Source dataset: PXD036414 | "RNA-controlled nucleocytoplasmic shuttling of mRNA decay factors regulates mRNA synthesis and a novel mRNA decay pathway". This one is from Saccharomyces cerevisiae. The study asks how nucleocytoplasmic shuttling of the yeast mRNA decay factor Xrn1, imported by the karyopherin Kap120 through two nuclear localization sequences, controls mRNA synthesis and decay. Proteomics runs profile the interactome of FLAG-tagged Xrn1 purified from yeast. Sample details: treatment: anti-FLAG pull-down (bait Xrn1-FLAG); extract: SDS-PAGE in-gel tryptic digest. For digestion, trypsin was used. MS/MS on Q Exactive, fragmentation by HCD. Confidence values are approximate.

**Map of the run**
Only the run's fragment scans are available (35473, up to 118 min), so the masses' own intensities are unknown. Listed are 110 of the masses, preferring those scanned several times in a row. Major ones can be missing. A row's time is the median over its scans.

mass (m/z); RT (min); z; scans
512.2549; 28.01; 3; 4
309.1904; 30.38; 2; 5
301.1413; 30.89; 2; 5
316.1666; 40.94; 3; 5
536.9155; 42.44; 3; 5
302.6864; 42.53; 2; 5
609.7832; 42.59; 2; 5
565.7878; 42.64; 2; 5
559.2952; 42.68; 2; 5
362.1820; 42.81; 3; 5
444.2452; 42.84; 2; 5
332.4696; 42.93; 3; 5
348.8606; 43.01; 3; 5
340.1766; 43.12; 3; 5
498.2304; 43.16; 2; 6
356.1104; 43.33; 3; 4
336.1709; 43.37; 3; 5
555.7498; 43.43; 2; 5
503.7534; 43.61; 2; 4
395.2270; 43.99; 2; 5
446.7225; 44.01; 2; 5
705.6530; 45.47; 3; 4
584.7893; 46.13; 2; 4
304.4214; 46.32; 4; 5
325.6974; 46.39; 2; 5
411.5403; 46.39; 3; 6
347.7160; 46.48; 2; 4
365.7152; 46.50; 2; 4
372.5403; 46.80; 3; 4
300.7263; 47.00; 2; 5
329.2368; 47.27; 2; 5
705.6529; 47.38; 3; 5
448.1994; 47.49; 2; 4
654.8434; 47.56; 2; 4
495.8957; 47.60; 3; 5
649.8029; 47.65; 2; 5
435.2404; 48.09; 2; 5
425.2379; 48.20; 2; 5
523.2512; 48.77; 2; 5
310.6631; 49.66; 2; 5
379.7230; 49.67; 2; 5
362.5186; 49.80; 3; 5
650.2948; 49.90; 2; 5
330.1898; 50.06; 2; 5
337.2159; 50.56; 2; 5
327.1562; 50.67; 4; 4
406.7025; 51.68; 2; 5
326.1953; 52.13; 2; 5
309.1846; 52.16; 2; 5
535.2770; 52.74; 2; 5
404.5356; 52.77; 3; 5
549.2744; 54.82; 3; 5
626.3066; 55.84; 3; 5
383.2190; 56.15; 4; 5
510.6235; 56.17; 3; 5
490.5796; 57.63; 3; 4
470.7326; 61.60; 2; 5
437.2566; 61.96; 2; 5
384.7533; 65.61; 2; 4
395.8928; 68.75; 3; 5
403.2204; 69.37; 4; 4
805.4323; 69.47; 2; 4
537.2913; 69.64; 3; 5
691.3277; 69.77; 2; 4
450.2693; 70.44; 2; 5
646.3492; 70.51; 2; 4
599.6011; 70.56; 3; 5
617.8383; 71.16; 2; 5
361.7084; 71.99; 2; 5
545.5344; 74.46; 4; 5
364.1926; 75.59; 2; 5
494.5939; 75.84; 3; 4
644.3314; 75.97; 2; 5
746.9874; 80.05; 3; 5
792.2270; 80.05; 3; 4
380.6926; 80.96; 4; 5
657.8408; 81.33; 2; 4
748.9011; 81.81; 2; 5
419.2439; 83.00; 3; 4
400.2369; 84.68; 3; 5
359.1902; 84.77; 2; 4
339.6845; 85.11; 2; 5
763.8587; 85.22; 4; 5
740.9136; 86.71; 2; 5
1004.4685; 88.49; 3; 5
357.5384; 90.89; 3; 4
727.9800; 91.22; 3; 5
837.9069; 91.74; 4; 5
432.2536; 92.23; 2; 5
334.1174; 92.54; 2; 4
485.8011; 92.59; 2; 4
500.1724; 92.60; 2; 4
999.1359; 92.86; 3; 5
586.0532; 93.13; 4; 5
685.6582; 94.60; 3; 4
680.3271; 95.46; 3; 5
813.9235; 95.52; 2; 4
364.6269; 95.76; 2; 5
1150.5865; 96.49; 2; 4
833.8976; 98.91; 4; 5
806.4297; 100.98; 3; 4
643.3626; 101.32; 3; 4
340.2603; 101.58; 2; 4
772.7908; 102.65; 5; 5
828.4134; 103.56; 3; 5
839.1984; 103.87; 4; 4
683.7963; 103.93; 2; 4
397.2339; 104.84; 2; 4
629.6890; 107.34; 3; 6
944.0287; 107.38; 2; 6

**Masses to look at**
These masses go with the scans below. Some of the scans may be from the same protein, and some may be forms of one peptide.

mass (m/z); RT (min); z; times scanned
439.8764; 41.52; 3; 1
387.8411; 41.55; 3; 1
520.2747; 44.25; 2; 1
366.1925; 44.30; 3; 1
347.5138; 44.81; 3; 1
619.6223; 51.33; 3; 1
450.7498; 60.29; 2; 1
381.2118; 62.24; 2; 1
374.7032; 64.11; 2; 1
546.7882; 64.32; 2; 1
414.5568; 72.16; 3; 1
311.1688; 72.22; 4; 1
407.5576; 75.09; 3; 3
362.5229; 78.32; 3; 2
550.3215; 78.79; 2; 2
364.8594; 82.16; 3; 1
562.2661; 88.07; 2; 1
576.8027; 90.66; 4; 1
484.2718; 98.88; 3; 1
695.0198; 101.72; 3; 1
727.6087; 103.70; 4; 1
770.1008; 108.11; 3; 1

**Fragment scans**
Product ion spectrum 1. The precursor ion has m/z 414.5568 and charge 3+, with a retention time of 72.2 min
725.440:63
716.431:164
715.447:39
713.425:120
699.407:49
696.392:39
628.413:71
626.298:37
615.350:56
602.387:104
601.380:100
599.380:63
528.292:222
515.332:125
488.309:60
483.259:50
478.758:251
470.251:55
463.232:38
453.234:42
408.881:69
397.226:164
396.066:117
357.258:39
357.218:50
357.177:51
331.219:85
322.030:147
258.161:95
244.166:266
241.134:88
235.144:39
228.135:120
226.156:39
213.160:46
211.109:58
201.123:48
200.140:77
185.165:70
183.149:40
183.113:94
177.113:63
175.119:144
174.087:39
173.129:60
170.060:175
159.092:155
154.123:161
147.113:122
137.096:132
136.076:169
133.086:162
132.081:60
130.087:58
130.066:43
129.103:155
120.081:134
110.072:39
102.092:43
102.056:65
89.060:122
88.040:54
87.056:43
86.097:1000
Possible peptides:
- WVYPLHDRR	0.99
Protein: Transposon Ty1-PR1 Gag-Pol polyprotein (TY1B-PR1, P0C2I9) (or a close relative)
Explained peaks: 175.12: y1, 331.22: y2, 696.39: y5, 397.23: y6²⁺, 478.76: y7²⁺, 528.29: y8²⁺, 258.16: a2, 408.88: p-NH3³⁺, 463.23: internal PLHD, 86.10: imm L/I, 88.04: imm D, 110.07: imm H, 136.08: imm Y, 159.09: imm W

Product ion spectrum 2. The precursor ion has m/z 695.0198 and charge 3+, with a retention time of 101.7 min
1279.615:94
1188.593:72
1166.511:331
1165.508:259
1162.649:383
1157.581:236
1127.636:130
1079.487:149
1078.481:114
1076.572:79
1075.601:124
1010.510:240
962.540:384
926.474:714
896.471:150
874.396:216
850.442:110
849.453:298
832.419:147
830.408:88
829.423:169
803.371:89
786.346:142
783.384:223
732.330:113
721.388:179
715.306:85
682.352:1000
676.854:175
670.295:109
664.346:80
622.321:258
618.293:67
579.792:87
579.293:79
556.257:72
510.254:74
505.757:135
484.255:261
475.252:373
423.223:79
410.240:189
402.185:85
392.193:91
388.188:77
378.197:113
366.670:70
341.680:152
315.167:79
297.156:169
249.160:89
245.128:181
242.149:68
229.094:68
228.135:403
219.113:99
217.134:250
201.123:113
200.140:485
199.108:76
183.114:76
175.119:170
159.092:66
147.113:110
Possible peptides:
- SM(ox)AIHNIINFPFPTPPDR	0.99
Protein: Probable ATP-dependent RNA helicase DHR1 (ECM16, Q04217)
Explained peaks: 175.12: y1, 484.26: y4, 682.35: y6, 341.68: y6²⁺, 829.42: y7, 926.47: y8, 556.26: b5, 670.30: b6, 783.38: b7, 392.19: b7²⁺, 896.47: b8, 1010.51: b9, 505.76: b9²⁺, 1157.58: b10, 579.29: b10²⁺, 664.35: y6-H2O, 579.79: b10²⁺ M+1

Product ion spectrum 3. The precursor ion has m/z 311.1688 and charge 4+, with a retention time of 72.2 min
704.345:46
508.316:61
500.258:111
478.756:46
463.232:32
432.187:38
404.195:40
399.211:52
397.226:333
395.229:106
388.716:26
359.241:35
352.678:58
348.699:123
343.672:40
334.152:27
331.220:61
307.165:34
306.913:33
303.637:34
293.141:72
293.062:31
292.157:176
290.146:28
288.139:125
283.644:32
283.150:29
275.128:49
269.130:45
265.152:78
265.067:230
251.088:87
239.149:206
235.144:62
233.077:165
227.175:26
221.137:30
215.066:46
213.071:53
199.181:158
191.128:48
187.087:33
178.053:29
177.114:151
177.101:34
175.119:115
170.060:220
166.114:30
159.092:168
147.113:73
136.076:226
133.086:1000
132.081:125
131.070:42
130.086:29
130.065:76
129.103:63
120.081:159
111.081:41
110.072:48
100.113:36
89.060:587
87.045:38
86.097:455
Same neutral mass as scan 1, at another charge and at about the same time. The peaks in common include scan 1's y1, y2, y6²⁺ and y7²⁺.
Possible peptides:
- WVYPLHDRR	0.99
Protein: Transposon Ty1-PR1 Gag-Pol polyprotein (TY1B-PR1, P0C2I9) (or a close relative)
Explained peaks: 175.12: y1, 331.22: y2, 166.11: y2²⁺, 292.16: y4²⁺, 348.70: y5²⁺, 397.23: y6²⁺, 265.15: y6³⁺, 478.76: y7²⁺, 283.15: y4-H2O²⁺, 283.64: y4-NH3²⁺, 388.72: y6-NH3²⁺, 306.91: p-NH3⁴⁺, 463.23: internal PLHD, 86.10: imm L/I, 110.07: imm H, 136.08: imm Y, 159.09: imm W, 307.17: p-NH3⁴⁺ M+1

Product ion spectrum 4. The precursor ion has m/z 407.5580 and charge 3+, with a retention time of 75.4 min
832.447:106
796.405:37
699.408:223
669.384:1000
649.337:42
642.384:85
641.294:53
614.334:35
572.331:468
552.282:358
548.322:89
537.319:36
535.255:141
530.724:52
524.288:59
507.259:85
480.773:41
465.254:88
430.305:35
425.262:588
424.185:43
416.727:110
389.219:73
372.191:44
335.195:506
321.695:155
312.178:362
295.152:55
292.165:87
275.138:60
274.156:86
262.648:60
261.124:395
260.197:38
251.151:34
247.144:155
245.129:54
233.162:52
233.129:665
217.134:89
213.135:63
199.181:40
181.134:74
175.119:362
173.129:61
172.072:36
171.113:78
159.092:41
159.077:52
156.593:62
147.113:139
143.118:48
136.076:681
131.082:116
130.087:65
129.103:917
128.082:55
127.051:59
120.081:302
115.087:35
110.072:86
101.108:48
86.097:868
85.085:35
Possible peptides:
- KYPYPFIHR	0.99
Protein: Transposon Ty1-PR1 Gag-Pol polyprotein (TY1B-PR1, P0C2I9) (or a close relative)
Explained peaks: 175.12: y1, 312.18: y2, 156.59: y2²⁺, 425.26: y3, 213.14: y3²⁺, 572.33: y4, 669.38: y5, 335.20: y5²⁺, 832.45: y6, 416.73: y6²⁺, 465.25: y7²⁺, 292.17: b2, 389.22: b3, 552.28: b4, 649.34: b5, 796.41: b6, 295.15: y2-NH3, 274.16: b2-H2O, 275.14: b2-NH3, 372.19: b3-NH3, 535.26: b4-NH3, 101.11: a1, 524.29: a4, 217.13: internal PF-CO, 233.13: internal YP-CO, 245.13: internal PF, 251.15: internal IH, 261.12: internal YP, 424.19: internal YPY, 86.10: imm L/I, 110.07: imm H, 120.08: imm F, 136.08: imm Y

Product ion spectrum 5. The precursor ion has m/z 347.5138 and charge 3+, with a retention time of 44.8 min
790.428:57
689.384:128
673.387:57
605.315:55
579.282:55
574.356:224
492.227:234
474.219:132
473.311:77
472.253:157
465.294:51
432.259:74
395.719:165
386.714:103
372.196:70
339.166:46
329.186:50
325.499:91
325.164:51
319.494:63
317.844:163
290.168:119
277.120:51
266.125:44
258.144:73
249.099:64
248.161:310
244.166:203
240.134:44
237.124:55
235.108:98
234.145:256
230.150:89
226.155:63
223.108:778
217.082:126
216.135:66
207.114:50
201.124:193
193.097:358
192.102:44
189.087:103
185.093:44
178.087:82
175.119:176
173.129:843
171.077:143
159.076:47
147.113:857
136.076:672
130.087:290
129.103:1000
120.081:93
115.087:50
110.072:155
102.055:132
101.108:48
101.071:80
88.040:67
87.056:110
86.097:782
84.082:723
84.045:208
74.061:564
Possible peptides:
- SYTN(deam)TTKPK	0.99
Protein: Transposon Ty1-PR1 Gag-Pol polyprotein (TY1B-PR1, P0C2I9) (or a close relative)
Explained peaks: 147.11: y1, 74.06: y1²⁺, 244.17: y2, 473.31: y4, 574.36: y5, 689.38: y6, 790.43: y7, 395.72: y7²⁺, 129.10: y1-H2O, 130.09: y1-NH3, 226.16: y2-H2O, 386.71: y7-H2O²⁺, 223.11: a2, 84.08: imm K-NH3, 101.11: imm K, 136.08: imm Y

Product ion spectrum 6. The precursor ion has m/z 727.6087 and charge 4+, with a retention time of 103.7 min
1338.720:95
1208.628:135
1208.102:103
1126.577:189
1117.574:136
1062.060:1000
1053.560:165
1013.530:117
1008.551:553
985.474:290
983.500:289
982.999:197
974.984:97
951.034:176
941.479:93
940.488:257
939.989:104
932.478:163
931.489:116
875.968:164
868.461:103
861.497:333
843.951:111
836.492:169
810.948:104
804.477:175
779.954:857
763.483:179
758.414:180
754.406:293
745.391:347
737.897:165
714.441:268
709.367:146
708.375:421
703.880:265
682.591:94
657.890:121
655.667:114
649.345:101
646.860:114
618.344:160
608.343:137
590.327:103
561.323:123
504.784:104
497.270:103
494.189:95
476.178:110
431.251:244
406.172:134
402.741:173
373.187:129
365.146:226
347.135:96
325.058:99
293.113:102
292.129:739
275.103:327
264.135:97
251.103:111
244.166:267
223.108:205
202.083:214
Possible peptides:
- YQNSYEPFQYLHTDIFGPVHNLPK	0.99
Protein: Transposon Ty1-PR1 Gag-Pol polyprotein (TY1B-PR1, P0C2I9) (or a close relative)
Explained peaks: 244.17: y2, 608.34: y5, 804.48: y7, 402.74: y7²⁺, 861.50: y8, 431.25: y8²⁺, 1008.55: y9, 504.78: y9²⁺, 561.32: y10²⁺, 737.90: y13²⁺, 875.97: y15²⁺, 939.99: y16²⁺, 1013.53: y17²⁺, 1062.06: y18²⁺, 708.38: y18³⁺, 1126.58: y19²⁺, 1208.10: y20²⁺, 292.13: b2, 406.17: b3, 931.49: y16-NH3²⁺, 1053.56: y18-NH3²⁺, 1117.57: y19-H2O²⁺, 275.10: b2-NH3, 476.18: b4-NH3, 264.14: a2, 202.08: internal NS, 223.11: internal SY-CO, 251.10: internal SY, 293.11: internal YE, 347.14: internal NSY-H2O, 365.15: internal NSY, 373.19: internal PFQ, 494.19: internal NSYE

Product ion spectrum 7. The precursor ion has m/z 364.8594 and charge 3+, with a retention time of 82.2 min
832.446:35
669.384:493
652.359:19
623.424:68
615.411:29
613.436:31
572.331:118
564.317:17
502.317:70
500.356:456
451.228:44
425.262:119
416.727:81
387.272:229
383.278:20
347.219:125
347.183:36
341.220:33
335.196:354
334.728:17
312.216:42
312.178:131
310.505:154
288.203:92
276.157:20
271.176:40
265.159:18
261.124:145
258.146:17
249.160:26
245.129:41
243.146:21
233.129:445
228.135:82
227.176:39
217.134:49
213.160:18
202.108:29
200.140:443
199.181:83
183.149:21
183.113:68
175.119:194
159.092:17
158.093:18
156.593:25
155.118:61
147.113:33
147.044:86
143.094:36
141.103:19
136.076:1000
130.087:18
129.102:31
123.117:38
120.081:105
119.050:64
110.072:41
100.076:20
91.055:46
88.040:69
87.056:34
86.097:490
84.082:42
Against scan 4, the neutral mass is about 128.10 Da lighter. The peaks in common include that scan's y2, y2²⁺, y3, y4, y5, y5²⁺, y6 and y6²⁺. Moved by the same mass: that scan's b3 to 261.12 (b2 here).
Possible peptides:
- YPYPFIHR	0.99
Protein: Transposon Ty1-PR1 Gag-Pol polyprotein (TY1B-PR1, P0C2I9) (or a close relative)
Explained peaks: 175.12: y1, 312.18: y2, 156.59: y2²⁺, 425.26: y3, 572.33: y4, 669.38: y5, 335.20: y5²⁺, 832.45: y6, 416.73: y6²⁺, 310.51: y7³⁺, 261.12: b2, 158.09: y1-NH3, 652.36: y5-NH3, 233.13: a2, 217.13: internal PF-CO, 245.13: internal PF, 86.10: imm L/I, 110.07: imm H, 120.08: imm F, 136.08: imm Y

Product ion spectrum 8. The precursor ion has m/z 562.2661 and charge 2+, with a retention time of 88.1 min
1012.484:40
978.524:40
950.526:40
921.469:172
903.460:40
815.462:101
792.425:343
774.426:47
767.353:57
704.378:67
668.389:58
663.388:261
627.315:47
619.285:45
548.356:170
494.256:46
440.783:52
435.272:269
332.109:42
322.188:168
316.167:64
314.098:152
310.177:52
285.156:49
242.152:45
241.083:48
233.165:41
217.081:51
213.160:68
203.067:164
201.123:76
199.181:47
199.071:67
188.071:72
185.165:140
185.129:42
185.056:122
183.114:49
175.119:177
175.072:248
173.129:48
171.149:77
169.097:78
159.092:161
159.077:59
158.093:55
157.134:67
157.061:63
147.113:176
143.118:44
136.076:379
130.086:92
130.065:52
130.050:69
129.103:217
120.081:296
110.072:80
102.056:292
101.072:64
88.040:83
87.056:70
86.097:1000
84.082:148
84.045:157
Possible peptides:
- DSEEDILFR	0.99
Protein: Nucleolar GTP-binding protein 2 (NOG2, P53742)
Explained peaks: 175.12: y1, 322.19: y2, 435.27: y3, 548.36: y4, 663.39: y5, 792.43: y6, 921.47: y7, 203.07: b2, 332.11: b3, 158.09: y1-NH3, 903.46: y7-H2O, 185.06: b2-H2O, 314.10: b3-H2O, 88.04: a1, 175.07: a2, 199.07: internal SE-H2O, 217.08: internal SE, 84.05: imm E-H2O, 86.10: imm L/I, 102.06: imm E, 120.08: imm F

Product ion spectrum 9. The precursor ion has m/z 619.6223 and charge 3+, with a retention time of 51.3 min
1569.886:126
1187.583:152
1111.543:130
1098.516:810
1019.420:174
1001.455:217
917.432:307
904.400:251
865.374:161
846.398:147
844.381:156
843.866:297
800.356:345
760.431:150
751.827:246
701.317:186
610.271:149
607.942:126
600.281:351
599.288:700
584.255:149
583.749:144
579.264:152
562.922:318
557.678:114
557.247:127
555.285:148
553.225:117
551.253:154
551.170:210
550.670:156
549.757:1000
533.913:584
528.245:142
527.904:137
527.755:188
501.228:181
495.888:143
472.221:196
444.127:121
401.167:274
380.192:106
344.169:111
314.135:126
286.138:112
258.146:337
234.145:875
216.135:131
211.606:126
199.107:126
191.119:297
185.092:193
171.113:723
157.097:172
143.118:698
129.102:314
Possible peptides:
- AVSPTDSTPPSTHTEDSK	0.99
Protein: Transposon Ty1-PR1 Gag-Pol polyprotein (TY1B-PR1, P0C2I9) (or a close relative)
Explained peaks: 234.15: y2, 579.26: y5, 904.40: y8, 1001.46: y9, 501.23: y9²⁺, 1098.52: y10, 549.76: y10²⁺, 600.28: y11²⁺, 701.32: y13²⁺, 751.83: y14²⁺, 800.36: y15²⁺, 533.91: y15³⁺, 843.87: y16²⁺, 562.92: y16³⁺, 171.11: b2, 258.15: b3, 129.10: y1-H2O, 216.14: y2-H2O, 143.12: a2, 157.10: internal SP-CO, 185.09: internal SP, 199.11: internal PT, 286.14: internal SPT, 314.14: internal PTD, 401.17: internal SPTD

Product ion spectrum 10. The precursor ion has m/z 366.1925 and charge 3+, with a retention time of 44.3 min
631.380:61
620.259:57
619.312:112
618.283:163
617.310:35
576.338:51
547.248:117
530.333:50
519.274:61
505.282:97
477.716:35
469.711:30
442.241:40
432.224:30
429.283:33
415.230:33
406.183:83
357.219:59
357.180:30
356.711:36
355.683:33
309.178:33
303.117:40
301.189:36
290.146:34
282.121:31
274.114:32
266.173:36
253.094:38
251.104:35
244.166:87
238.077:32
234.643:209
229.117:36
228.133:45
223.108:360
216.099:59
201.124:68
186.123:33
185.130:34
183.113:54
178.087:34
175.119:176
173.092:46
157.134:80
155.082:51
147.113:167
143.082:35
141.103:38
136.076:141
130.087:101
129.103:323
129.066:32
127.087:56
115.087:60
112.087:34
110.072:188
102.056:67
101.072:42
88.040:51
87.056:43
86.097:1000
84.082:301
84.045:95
Possible peptides:
- SYTNTTK(cam)PK	0.75
- anything else	0.25
Protein: Transposon Ty1-PR1 Gag-Pol polyprotein (TY1B-PR1, P0C2I9) (or a close relative), if the peptide is right
Explained peaks: 147.11: y1, 244.17: y2, 429.28: y3, 530.33: y4, 631.38: y5, 251.10: b2, 129.10: y1-H2O, 130.09: y1-NH3, 415.23: y7-NH3²⁺, 223.11: a2, 84.08: imm K-NH3, 87.06: imm N, 136.08: imm Y

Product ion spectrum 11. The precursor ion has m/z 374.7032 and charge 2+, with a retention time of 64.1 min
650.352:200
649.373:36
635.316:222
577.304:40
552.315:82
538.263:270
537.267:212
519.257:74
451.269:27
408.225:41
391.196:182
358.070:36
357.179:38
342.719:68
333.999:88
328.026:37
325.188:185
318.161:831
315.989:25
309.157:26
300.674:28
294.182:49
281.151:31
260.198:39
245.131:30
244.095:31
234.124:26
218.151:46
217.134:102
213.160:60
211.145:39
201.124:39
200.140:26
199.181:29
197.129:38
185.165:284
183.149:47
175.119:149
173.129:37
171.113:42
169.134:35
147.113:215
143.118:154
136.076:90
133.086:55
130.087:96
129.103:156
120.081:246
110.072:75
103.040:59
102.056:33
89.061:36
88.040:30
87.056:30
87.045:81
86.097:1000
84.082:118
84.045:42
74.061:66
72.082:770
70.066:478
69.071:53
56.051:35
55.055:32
Possible peptides:
- KAGTSER	0.80
- anything else	0.20
Protein: Serine/threonine-protein kinase RCK2 (RCK2, P38623), if the peptide is right
Explained peaks: 175.12: y1, 391.20: y3, 200.14: b2, 74.06: imm T, 84.05: imm E-H2O, 84.08: imm K-NH3, 102.06: imm E

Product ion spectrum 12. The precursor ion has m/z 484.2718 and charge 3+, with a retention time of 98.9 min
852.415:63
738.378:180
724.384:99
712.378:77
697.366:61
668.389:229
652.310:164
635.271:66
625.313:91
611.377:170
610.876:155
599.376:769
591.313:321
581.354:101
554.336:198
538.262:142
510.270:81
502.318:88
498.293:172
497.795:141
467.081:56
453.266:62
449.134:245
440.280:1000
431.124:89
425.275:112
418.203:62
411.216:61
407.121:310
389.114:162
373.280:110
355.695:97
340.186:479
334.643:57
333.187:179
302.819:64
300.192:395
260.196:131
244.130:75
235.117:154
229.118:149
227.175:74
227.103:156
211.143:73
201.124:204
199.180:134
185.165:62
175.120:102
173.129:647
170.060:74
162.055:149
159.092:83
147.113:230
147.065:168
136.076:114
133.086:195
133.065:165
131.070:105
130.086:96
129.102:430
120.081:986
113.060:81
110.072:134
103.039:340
Possible peptides:
- SIKDFFNPELIK	0.99
Protein: Ubiquitin carboxyl-terminal hydrolase 10 (UBP10, P53874)
Explained peaks: 147.11: y1, 260.20: y2, 373.28: y3, 502.32: y4, 599.38: y5, 300.19: y5²⁺, 201.12: b2, 591.31: b5, 738.38: b6, 852.42: b7, 129.10: y1-H2O, 130.09: y1-NH3, 418.20: b7-NH3²⁺, 173.13: a2, 340.19: internal PEL, 453.27: internal PELI, 538.26: internal KDFF, 120.08: imm F

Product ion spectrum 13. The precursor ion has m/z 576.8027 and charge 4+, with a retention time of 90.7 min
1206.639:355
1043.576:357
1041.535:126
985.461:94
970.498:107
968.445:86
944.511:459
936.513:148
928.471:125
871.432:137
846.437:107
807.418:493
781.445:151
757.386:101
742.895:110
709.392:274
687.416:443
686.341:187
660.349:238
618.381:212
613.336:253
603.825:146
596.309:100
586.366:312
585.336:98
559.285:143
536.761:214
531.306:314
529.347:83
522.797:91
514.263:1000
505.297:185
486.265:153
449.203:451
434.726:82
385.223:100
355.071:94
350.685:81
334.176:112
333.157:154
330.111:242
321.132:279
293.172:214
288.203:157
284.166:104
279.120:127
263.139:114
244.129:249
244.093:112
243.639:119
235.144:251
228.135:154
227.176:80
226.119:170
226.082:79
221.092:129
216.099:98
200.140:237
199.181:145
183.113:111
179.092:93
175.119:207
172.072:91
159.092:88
Possible peptides:
- LRDEVSGNNLYVYYIETKK	0.99
Protein: Transposon Ty1-PR1 Gag-Pol polyprotein (TY1B-PR1, P0C2I9) (or a close relative)
Explained peaks: 505.30: y4, 618.38: y5, 781.45: y6, 944.51: y7, 1043.58: y8, 1206.64: y9, 603.83: y9²⁺, 846.44: y14²⁺, 385.22: b3, 514.26: b4, 613.34: b5, 350.69: b6²⁺, 757.39: b7, 871.43: b8, 985.46: b9, 596.31: b5-NH3, 968.45: b9-NH3, 486.27: a4, 585.34: a5, 226.12: internal VSG-H2O, 244.13: internal VSG

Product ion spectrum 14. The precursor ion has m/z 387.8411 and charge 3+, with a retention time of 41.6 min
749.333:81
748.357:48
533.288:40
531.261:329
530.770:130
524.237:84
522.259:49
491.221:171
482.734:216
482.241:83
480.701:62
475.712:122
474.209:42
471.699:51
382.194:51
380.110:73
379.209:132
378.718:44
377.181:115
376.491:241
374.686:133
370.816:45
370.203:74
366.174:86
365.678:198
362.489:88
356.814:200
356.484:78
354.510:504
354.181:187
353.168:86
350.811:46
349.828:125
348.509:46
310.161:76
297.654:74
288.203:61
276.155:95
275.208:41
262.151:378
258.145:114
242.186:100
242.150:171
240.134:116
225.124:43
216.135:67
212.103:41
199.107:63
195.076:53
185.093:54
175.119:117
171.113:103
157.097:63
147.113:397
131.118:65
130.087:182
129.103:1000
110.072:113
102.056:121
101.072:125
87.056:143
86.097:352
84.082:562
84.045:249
Possible peptides:
- NPSDEKNDSR	0.90
Protein: Transposon Ty1-PR1 Gag-Pol polyprotein (TY1B-PR1, P0C2I9) (or a close relative)
Explained peaks: 175.12: y1, 262.15: y2, 377.18: y3, 491.22: y4, 310.16: y5²⁺, 748.36: y6, 374.69: y6²⁺, 475.71: y8²⁺, 524.24: y9²⁺, 349.83: y9³⁺, 212.10: b2, 365.68: y6-H2O²⁺, 366.17: y6-NH3²⁺, 195.08: b2-NH3, 87.06: a1, 84.05: imm E-H2O, 84.08: imm K-NH3, 102.06: imm E

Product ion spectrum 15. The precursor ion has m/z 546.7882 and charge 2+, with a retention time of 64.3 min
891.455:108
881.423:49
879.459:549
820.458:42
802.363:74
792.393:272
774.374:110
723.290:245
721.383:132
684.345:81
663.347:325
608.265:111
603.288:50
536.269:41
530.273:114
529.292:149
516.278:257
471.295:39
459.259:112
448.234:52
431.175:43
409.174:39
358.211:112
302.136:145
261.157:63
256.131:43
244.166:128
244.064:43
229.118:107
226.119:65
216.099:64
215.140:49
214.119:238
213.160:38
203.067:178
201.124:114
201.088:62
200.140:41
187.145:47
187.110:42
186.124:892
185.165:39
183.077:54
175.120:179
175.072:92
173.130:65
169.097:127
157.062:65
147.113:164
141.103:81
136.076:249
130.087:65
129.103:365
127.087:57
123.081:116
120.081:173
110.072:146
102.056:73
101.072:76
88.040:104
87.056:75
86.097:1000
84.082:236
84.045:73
Possible peptides:
- NVSASYINPK	0.99
Protein: Ubiquitin carboxyl-terminal hydrolase 10 (UBP10, P53874)
Explained peaks: 147.11: y1, 244.17: y2, 358.21: y3, 471.30: y4, 721.38: y6, 879.46: y8, 214.12: b2, 129.10: y1-H2O, 130.09: y1-NH3, 87.06: a1, 186.12: a2, 409.17: internal SASY, 84.08: imm K-NH3, 86.10: imm L/I, 136.08: imm Y
Probable co-eluting peptide: SDVEFGPTNK, charge 2, m/z 547.26; its peaks: 203.07: b2, 261.16: y2, 302.14: b3, 431.18: b4, 459.26: y4, 516.28: y5, 663.35: y6, 792.39: y7, 891.46: y8

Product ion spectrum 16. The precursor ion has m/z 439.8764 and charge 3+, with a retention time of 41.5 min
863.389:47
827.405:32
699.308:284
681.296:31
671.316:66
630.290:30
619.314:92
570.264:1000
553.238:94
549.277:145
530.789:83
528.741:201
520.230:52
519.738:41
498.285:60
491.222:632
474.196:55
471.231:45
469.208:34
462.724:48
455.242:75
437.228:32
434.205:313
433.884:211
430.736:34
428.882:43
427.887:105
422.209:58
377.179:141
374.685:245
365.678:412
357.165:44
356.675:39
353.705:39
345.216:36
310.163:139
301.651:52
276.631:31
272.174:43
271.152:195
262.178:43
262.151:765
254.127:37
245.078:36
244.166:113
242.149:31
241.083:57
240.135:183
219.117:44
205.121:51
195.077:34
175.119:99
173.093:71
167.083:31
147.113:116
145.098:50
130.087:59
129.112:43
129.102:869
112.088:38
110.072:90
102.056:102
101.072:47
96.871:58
Against scan 14, the neutral mass is about 156.11 Da heavier. Recurring here: that scan's y1, y2, y3, y4, y5²⁺ and y6²⁺.
Possible peptides:
- RNPSDEKNDSR	0.99
Protein: Transposon Ty1-PR1 Gag-Pol polyprotein (TY1B-PR1, P0C2I9) (or a close relative)
Explained peaks: 175.12: y1, 262.15: y2, 377.18: y3, 491.22: y4, 619.31: y5, 310.16: y5²⁺, 374.69: y6²⁺, 863.39: y7, 271.15: b2, 455.24: b4, 570.26: b5, 699.31: b6, 827.41: b7, 471.23: b8²⁺, 528.74: b9²⁺, 474.20: y4-NH3, 301.65: y5-NH3²⁺, 365.68: y6-H2O²⁺, 254.13: b2-NH3, 437.23: b4-H2O, 219.12: b4-H2O²⁺, 553.24: b5-NH3, 276.63: b5-H2O²⁺, 681.30: b6-H2O, 519.74: b9-H2O²⁺, 520.23: b9-NH3²⁺, 129.11: a1, 671.32: a6, 434.21: p-NH3³⁺, 245.08: internal DE, 102.06: imm E, 112.09: imm R-NH3

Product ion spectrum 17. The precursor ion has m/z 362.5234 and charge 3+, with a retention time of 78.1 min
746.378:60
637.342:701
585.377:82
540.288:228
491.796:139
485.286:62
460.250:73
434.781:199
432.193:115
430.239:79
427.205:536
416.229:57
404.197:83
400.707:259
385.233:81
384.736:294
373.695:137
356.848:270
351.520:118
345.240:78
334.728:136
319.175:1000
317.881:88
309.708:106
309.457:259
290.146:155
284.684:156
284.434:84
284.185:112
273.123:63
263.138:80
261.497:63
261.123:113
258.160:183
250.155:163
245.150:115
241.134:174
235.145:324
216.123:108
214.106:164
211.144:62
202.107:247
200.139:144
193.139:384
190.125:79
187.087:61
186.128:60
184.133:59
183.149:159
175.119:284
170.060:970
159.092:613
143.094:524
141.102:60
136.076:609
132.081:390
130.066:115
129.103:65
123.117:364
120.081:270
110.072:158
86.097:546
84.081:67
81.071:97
Compared with scan 3, the neutral mass is about 156.10 Da lighter. The peaks in common include that scan's y1. Shifted by that mass, divided by the ion's charge: scan 3's y4²⁺ to 214.11 (y3²⁺ here), y6²⁺ to 319.18 (y5²⁺ here), y7²⁺ to 400.71 (y6²⁺ here).
Possible peptides:
- WVYPLHDR	0.99
Protein: Transposon Ty1-PR1 Gag-Pol polyprotein (TY1B-PR1, P0C2I9) (or a close relative)
Explained peaks: 175.12: y1, 290.15: y2, 427.21: y3, 214.11: y3²⁺, 540.29: y4, 637.34: y5, 319.18: y5²⁺, 400.71: y6²⁺, 273.12: y2-NH3, 258.16: a2, 356.85: p-NH3³⁺, 183.15: internal PL-CO, 211.14: internal PL, 235.15: internal VY-CO, 261.12: internal YP, 263.14: internal VY, 86.10: imm L/I, 110.07: imm H, 136.08: imm Y, 159.09: imm W

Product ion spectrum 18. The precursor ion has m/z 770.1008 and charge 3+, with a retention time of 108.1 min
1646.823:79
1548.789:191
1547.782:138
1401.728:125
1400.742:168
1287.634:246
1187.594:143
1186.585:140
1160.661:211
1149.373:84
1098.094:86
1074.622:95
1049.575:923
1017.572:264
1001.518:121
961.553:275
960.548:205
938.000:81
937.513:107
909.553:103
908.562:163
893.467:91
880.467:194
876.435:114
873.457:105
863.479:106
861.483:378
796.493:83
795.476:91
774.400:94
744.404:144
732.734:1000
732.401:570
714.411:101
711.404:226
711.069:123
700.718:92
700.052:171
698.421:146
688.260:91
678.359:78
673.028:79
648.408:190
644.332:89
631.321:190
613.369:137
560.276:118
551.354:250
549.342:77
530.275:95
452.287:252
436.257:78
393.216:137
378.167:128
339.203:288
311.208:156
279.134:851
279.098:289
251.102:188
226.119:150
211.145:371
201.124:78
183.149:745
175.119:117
Possible peptides:
- LPPGAILVFLTGQQEITHM(ox)VK	0.99
Protein: Probable ATP-dependent RNA helicase DHR1 (ECM16, Q04217)
Explained peaks: 393.22: y3, 530.28: y4, 631.32: y5, 744.40: y6, 873.46: y7, 1001.52: y8, 1186.59: y10, 1287.63: y11, 644.33: y11²⁺, 1400.74: y12, 1547.78: y13, 774.40: y13²⁺, 880.47: y15²⁺, 1049.58: y19²⁺, 700.05: y19³⁺, 1098.09: y20²⁺, 732.40: y20³⁺, 211.15: b2, 436.26: b5, 549.34: b6, 908.56: b9, 937.51: y8-CH4SO, 1017.57: y19-CH4SO²⁺, 183.15: a2, 226.12: internal PGA, 339.20: internal PGAI, 452.29: internal PGAIL, 551.35: internal PGAILV, 732.73: y20³⁺ M+1, 1187.59: y10 M+1, 1548.79: y13 M+1

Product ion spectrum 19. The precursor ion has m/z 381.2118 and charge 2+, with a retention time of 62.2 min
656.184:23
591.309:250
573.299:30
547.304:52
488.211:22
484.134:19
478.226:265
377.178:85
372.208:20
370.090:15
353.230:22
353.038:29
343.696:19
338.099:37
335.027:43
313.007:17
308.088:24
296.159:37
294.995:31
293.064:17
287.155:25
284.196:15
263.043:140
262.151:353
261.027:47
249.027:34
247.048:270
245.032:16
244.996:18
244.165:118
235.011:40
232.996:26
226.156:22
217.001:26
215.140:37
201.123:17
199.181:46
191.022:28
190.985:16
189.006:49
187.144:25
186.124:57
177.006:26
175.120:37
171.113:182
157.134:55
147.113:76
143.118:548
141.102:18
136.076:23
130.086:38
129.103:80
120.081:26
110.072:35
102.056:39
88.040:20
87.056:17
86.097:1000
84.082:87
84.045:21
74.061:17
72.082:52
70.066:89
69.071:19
Possible peptides:
- GLLTDSR	0.95
Protein: Transposon Ty1-PR1 Gag-Pol polyprotein (TY1B-PR1, P0C2I9) (or a close relative)
Explained peaks: 175.12: y1, 262.15: y2, 377.18: y3, 478.23: y4, 591.31: y5, 296.16: y5²⁺, 171.11: b2, 284.20: b3, 573.30: y5-H2O, 287.16: y5-H2O²⁺, 343.70: y6-H2O²⁺, 143.12: a2, 372.21: p-H2O²⁺, 187.14: internal LT-CO, 215.14: internal LT, 74.06: imm T, 86.10: imm L/I, 88.04: imm D

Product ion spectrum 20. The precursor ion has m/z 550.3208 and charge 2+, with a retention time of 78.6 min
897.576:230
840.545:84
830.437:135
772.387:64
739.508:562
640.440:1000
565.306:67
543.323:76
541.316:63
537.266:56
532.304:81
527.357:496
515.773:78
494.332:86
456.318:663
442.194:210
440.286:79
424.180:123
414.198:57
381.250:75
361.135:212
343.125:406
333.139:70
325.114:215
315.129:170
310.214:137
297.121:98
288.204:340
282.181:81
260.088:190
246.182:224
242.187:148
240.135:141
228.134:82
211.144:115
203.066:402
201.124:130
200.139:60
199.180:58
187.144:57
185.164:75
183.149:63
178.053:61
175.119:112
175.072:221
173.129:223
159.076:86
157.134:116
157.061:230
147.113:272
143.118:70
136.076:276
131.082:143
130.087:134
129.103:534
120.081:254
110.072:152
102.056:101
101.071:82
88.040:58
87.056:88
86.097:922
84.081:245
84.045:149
Possible peptides:
- SDGTVLAPIVK	0.99
Protein: Transposon Ty1-PR1 Gag-Pol polyprotein (TY1B-PR1, P0C2I9) (or a close relative)
Explained peaks: 147.11: y1, 246.18: y2, 456.32: y4, 527.36: y5, 640.44: y6, 739.51: y7, 897.58: y9, 203.07: b2, 260.09: b3, 361.14: b4, 129.10: y1-H2O, 130.09: y1-NH3, 440.29: y9-H2O²⁺, 343.13: b4-H2O, 442.19: b5-H2O, 175.07: a2, 333.14: a4, 541.32: p-H2O²⁺, 131.08: internal GT-CO, 159.08: internal GT, 173.13: internal TV-CO, 183.15: internal PI-CO, 201.12: internal TV, 211.14: internal PI, 282.18: internal LAP, 310.21: internal PIV, 381.25: internal VLAP, 84.08: imm K-NH3, 86.10: imm L/I, 88.04: imm D

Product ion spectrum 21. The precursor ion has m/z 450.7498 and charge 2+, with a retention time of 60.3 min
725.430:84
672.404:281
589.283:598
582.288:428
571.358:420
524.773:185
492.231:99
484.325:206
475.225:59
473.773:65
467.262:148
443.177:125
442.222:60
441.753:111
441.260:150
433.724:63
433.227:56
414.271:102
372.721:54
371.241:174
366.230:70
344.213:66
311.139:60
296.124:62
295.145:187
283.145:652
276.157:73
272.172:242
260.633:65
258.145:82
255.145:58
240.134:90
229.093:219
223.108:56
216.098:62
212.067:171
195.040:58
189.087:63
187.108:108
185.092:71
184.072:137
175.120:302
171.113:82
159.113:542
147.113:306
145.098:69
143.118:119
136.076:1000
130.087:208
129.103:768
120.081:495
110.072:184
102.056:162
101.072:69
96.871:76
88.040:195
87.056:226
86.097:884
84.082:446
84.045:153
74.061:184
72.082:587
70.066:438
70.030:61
Possible peptides:
- NNTSLVPR	0.99
Protein: Chitin synthase regulator SKT5 (SKT5, P34226)
Explained peaks: 175.12: y1, 272.17: y2, 371.24: y3, 484.33: y4, 571.36: y5, 672.40: y6, 229.09: b2, 255.15: y2-NH3, 212.07: b2-NH3, 87.06: a1, 70.07: imm P, 72.08: imm V, 74.06: imm T, 86.10: imm L/I

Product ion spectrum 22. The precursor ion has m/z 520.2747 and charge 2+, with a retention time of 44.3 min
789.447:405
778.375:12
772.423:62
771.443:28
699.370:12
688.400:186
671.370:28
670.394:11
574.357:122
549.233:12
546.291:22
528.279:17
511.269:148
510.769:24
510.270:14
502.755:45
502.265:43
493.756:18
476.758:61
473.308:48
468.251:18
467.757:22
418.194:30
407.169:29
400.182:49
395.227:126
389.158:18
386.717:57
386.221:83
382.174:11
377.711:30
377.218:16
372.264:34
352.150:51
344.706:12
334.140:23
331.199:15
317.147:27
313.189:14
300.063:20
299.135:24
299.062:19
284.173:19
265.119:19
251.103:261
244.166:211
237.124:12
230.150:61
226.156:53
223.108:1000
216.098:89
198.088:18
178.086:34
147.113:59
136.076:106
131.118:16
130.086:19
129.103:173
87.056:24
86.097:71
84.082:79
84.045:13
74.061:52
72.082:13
Compared with scan 5, this peptide measures about 0.98 Da lighter. Recurring here: that scan's y1, y2, y4 and y5. Shifted by that mass, divided by the ion's charge: scan 5's y6 to 688.40, y7 to 789.45, y7²⁺ to 395.23.
Possible peptides:
- SYTNTTKPK	0.99
Protein: Transposon Ty1-PR1 Gag-Pol polyprotein (TY1B-PR1, P0C2I9) (or a close relative)
Explained peaks: 147.11: y1, 244.17: y2, 372.26: y3, 473.31: y4, 574.36: y5, 688.40: y6, 344.71: y6²⁺, 789.45: y7, 395.23: y7²⁺, 476.76: y8²⁺, 251.10: b2, 352.15: b3, 129.10: y1-H2O, 130.09: y1-NH3, 226.16: y2-H2O, 670.39: y6-H2O, 671.37: y6-NH3, 771.44: y7-H2O, 772.42: y7-NH3, 386.22: y7-H2O²⁺, 386.72: y7-NH3²⁺, 467.76: y8-H2O²⁺, 468.25: y8-NH3²⁺, 334.14: b3-H2O, 549.23: b5-H2O, 778.38: b7-H2O, 223.11: a2, 511.27: p-H2O²⁺, 198.09: internal TN-H2O, 216.10: internal TN, 230.15: internal TK, 237.12: internal YT-CO, 265.12: internal YT, 299.14: internal TNT-H2O, 313.19: internal TTK-H2O, 317.15: internal TNT, 331.20: internal TTK, 418.19: internal TNTT, 74.06: imm T, 84.08: imm K-NH3, 87.06: imm N, 136.08: imm Y

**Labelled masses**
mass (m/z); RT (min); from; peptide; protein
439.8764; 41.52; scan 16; RNPSDEKNDSR; TY1B-PR1 (or a close relative)
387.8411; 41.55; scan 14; NPSDEKNDSR; TY1B-PR1 (or a close relative)
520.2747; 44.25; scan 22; SYTNTTKPK; TY1B-PR1 (or a close relative)
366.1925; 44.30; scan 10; SYTNTTK(cam)PK (uncertain); TY1B-PR1 (or a close relative), if the peptide is right
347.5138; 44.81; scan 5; SYTN(deam)TTKPK; TY1B-PR1 (or a close relative)
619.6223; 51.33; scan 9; AVSPTDSTPPSTHTEDSK; TY1B-PR1 (or a close relative)
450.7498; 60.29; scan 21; NNTSLVPR; SKT5
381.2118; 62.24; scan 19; GLLTDSR; TY1B-PR1 (or a close relative)
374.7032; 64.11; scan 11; KAGTSER (uncertain); RCK2, if the peptide is right
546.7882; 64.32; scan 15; NVSASYINPK; UBP10
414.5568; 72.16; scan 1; WVYPLHDRR; TY1B-PR1 (or a close relative)
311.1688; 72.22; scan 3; WVYPLHDRR; TY1B-PR1 (or a close relative)
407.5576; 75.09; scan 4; KYPYPFIHR; TY1B-PR1 (or a close relative)
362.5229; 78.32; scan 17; WVYPLHDR; TY1B-PR1 (or a close relative)
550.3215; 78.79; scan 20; SDGTVLAPIVK; TY1B-PR1 (or a close relative)
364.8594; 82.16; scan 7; YPYPFIHR; TY1B-PR1 (or a close relative)
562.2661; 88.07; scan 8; DSEEDILFR; NOG2
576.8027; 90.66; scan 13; LRDEVSGNNLYVYYIETKK; TY1B-PR1 (or a close relative)
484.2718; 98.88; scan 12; SIKDFFNPELIK; UBP10
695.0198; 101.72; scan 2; SM(ox)AIHNIINFPFPTPPDR; ECM16
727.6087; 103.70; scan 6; YQNSYEPFQYLHTDIFGPVHNLPK; TY1B-PR1 (or a close relative)
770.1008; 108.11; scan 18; LPPGAILVFLTGQQEITHM(ox)VK; ECM16

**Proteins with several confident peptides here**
- Scans 1, 3, 4, 5, 6, 7, 9, 13, 14, 16, 17, 19, 20 and 22: 12 peptides of Transposon Ty1-PR1 Gag-Pol polyprotein (TY1B-PR1, P0C2I9). These scans cover residues 362-381, 549-559, 592-600, 658-681, 699-707, 958-975, 1681-1687 and 1713-1731 of its 1755 residues. Each could also come from a close relative. Scan 10 may belong here too.
- Scans 2 and 18: 2 peptides of Probable ATP-dependent RNA helicase DHR1 (ECM16, Q04217). These scans cover residues 617-637 and 856-873 of its 1267 residues.
- Scans 12 and 15: 2 peptides of Ubiquitin carboxyl-terminal hydrolase 10 (UBP10, P53874). These scans cover residues 429-438 and 589-600 of its 792 residues.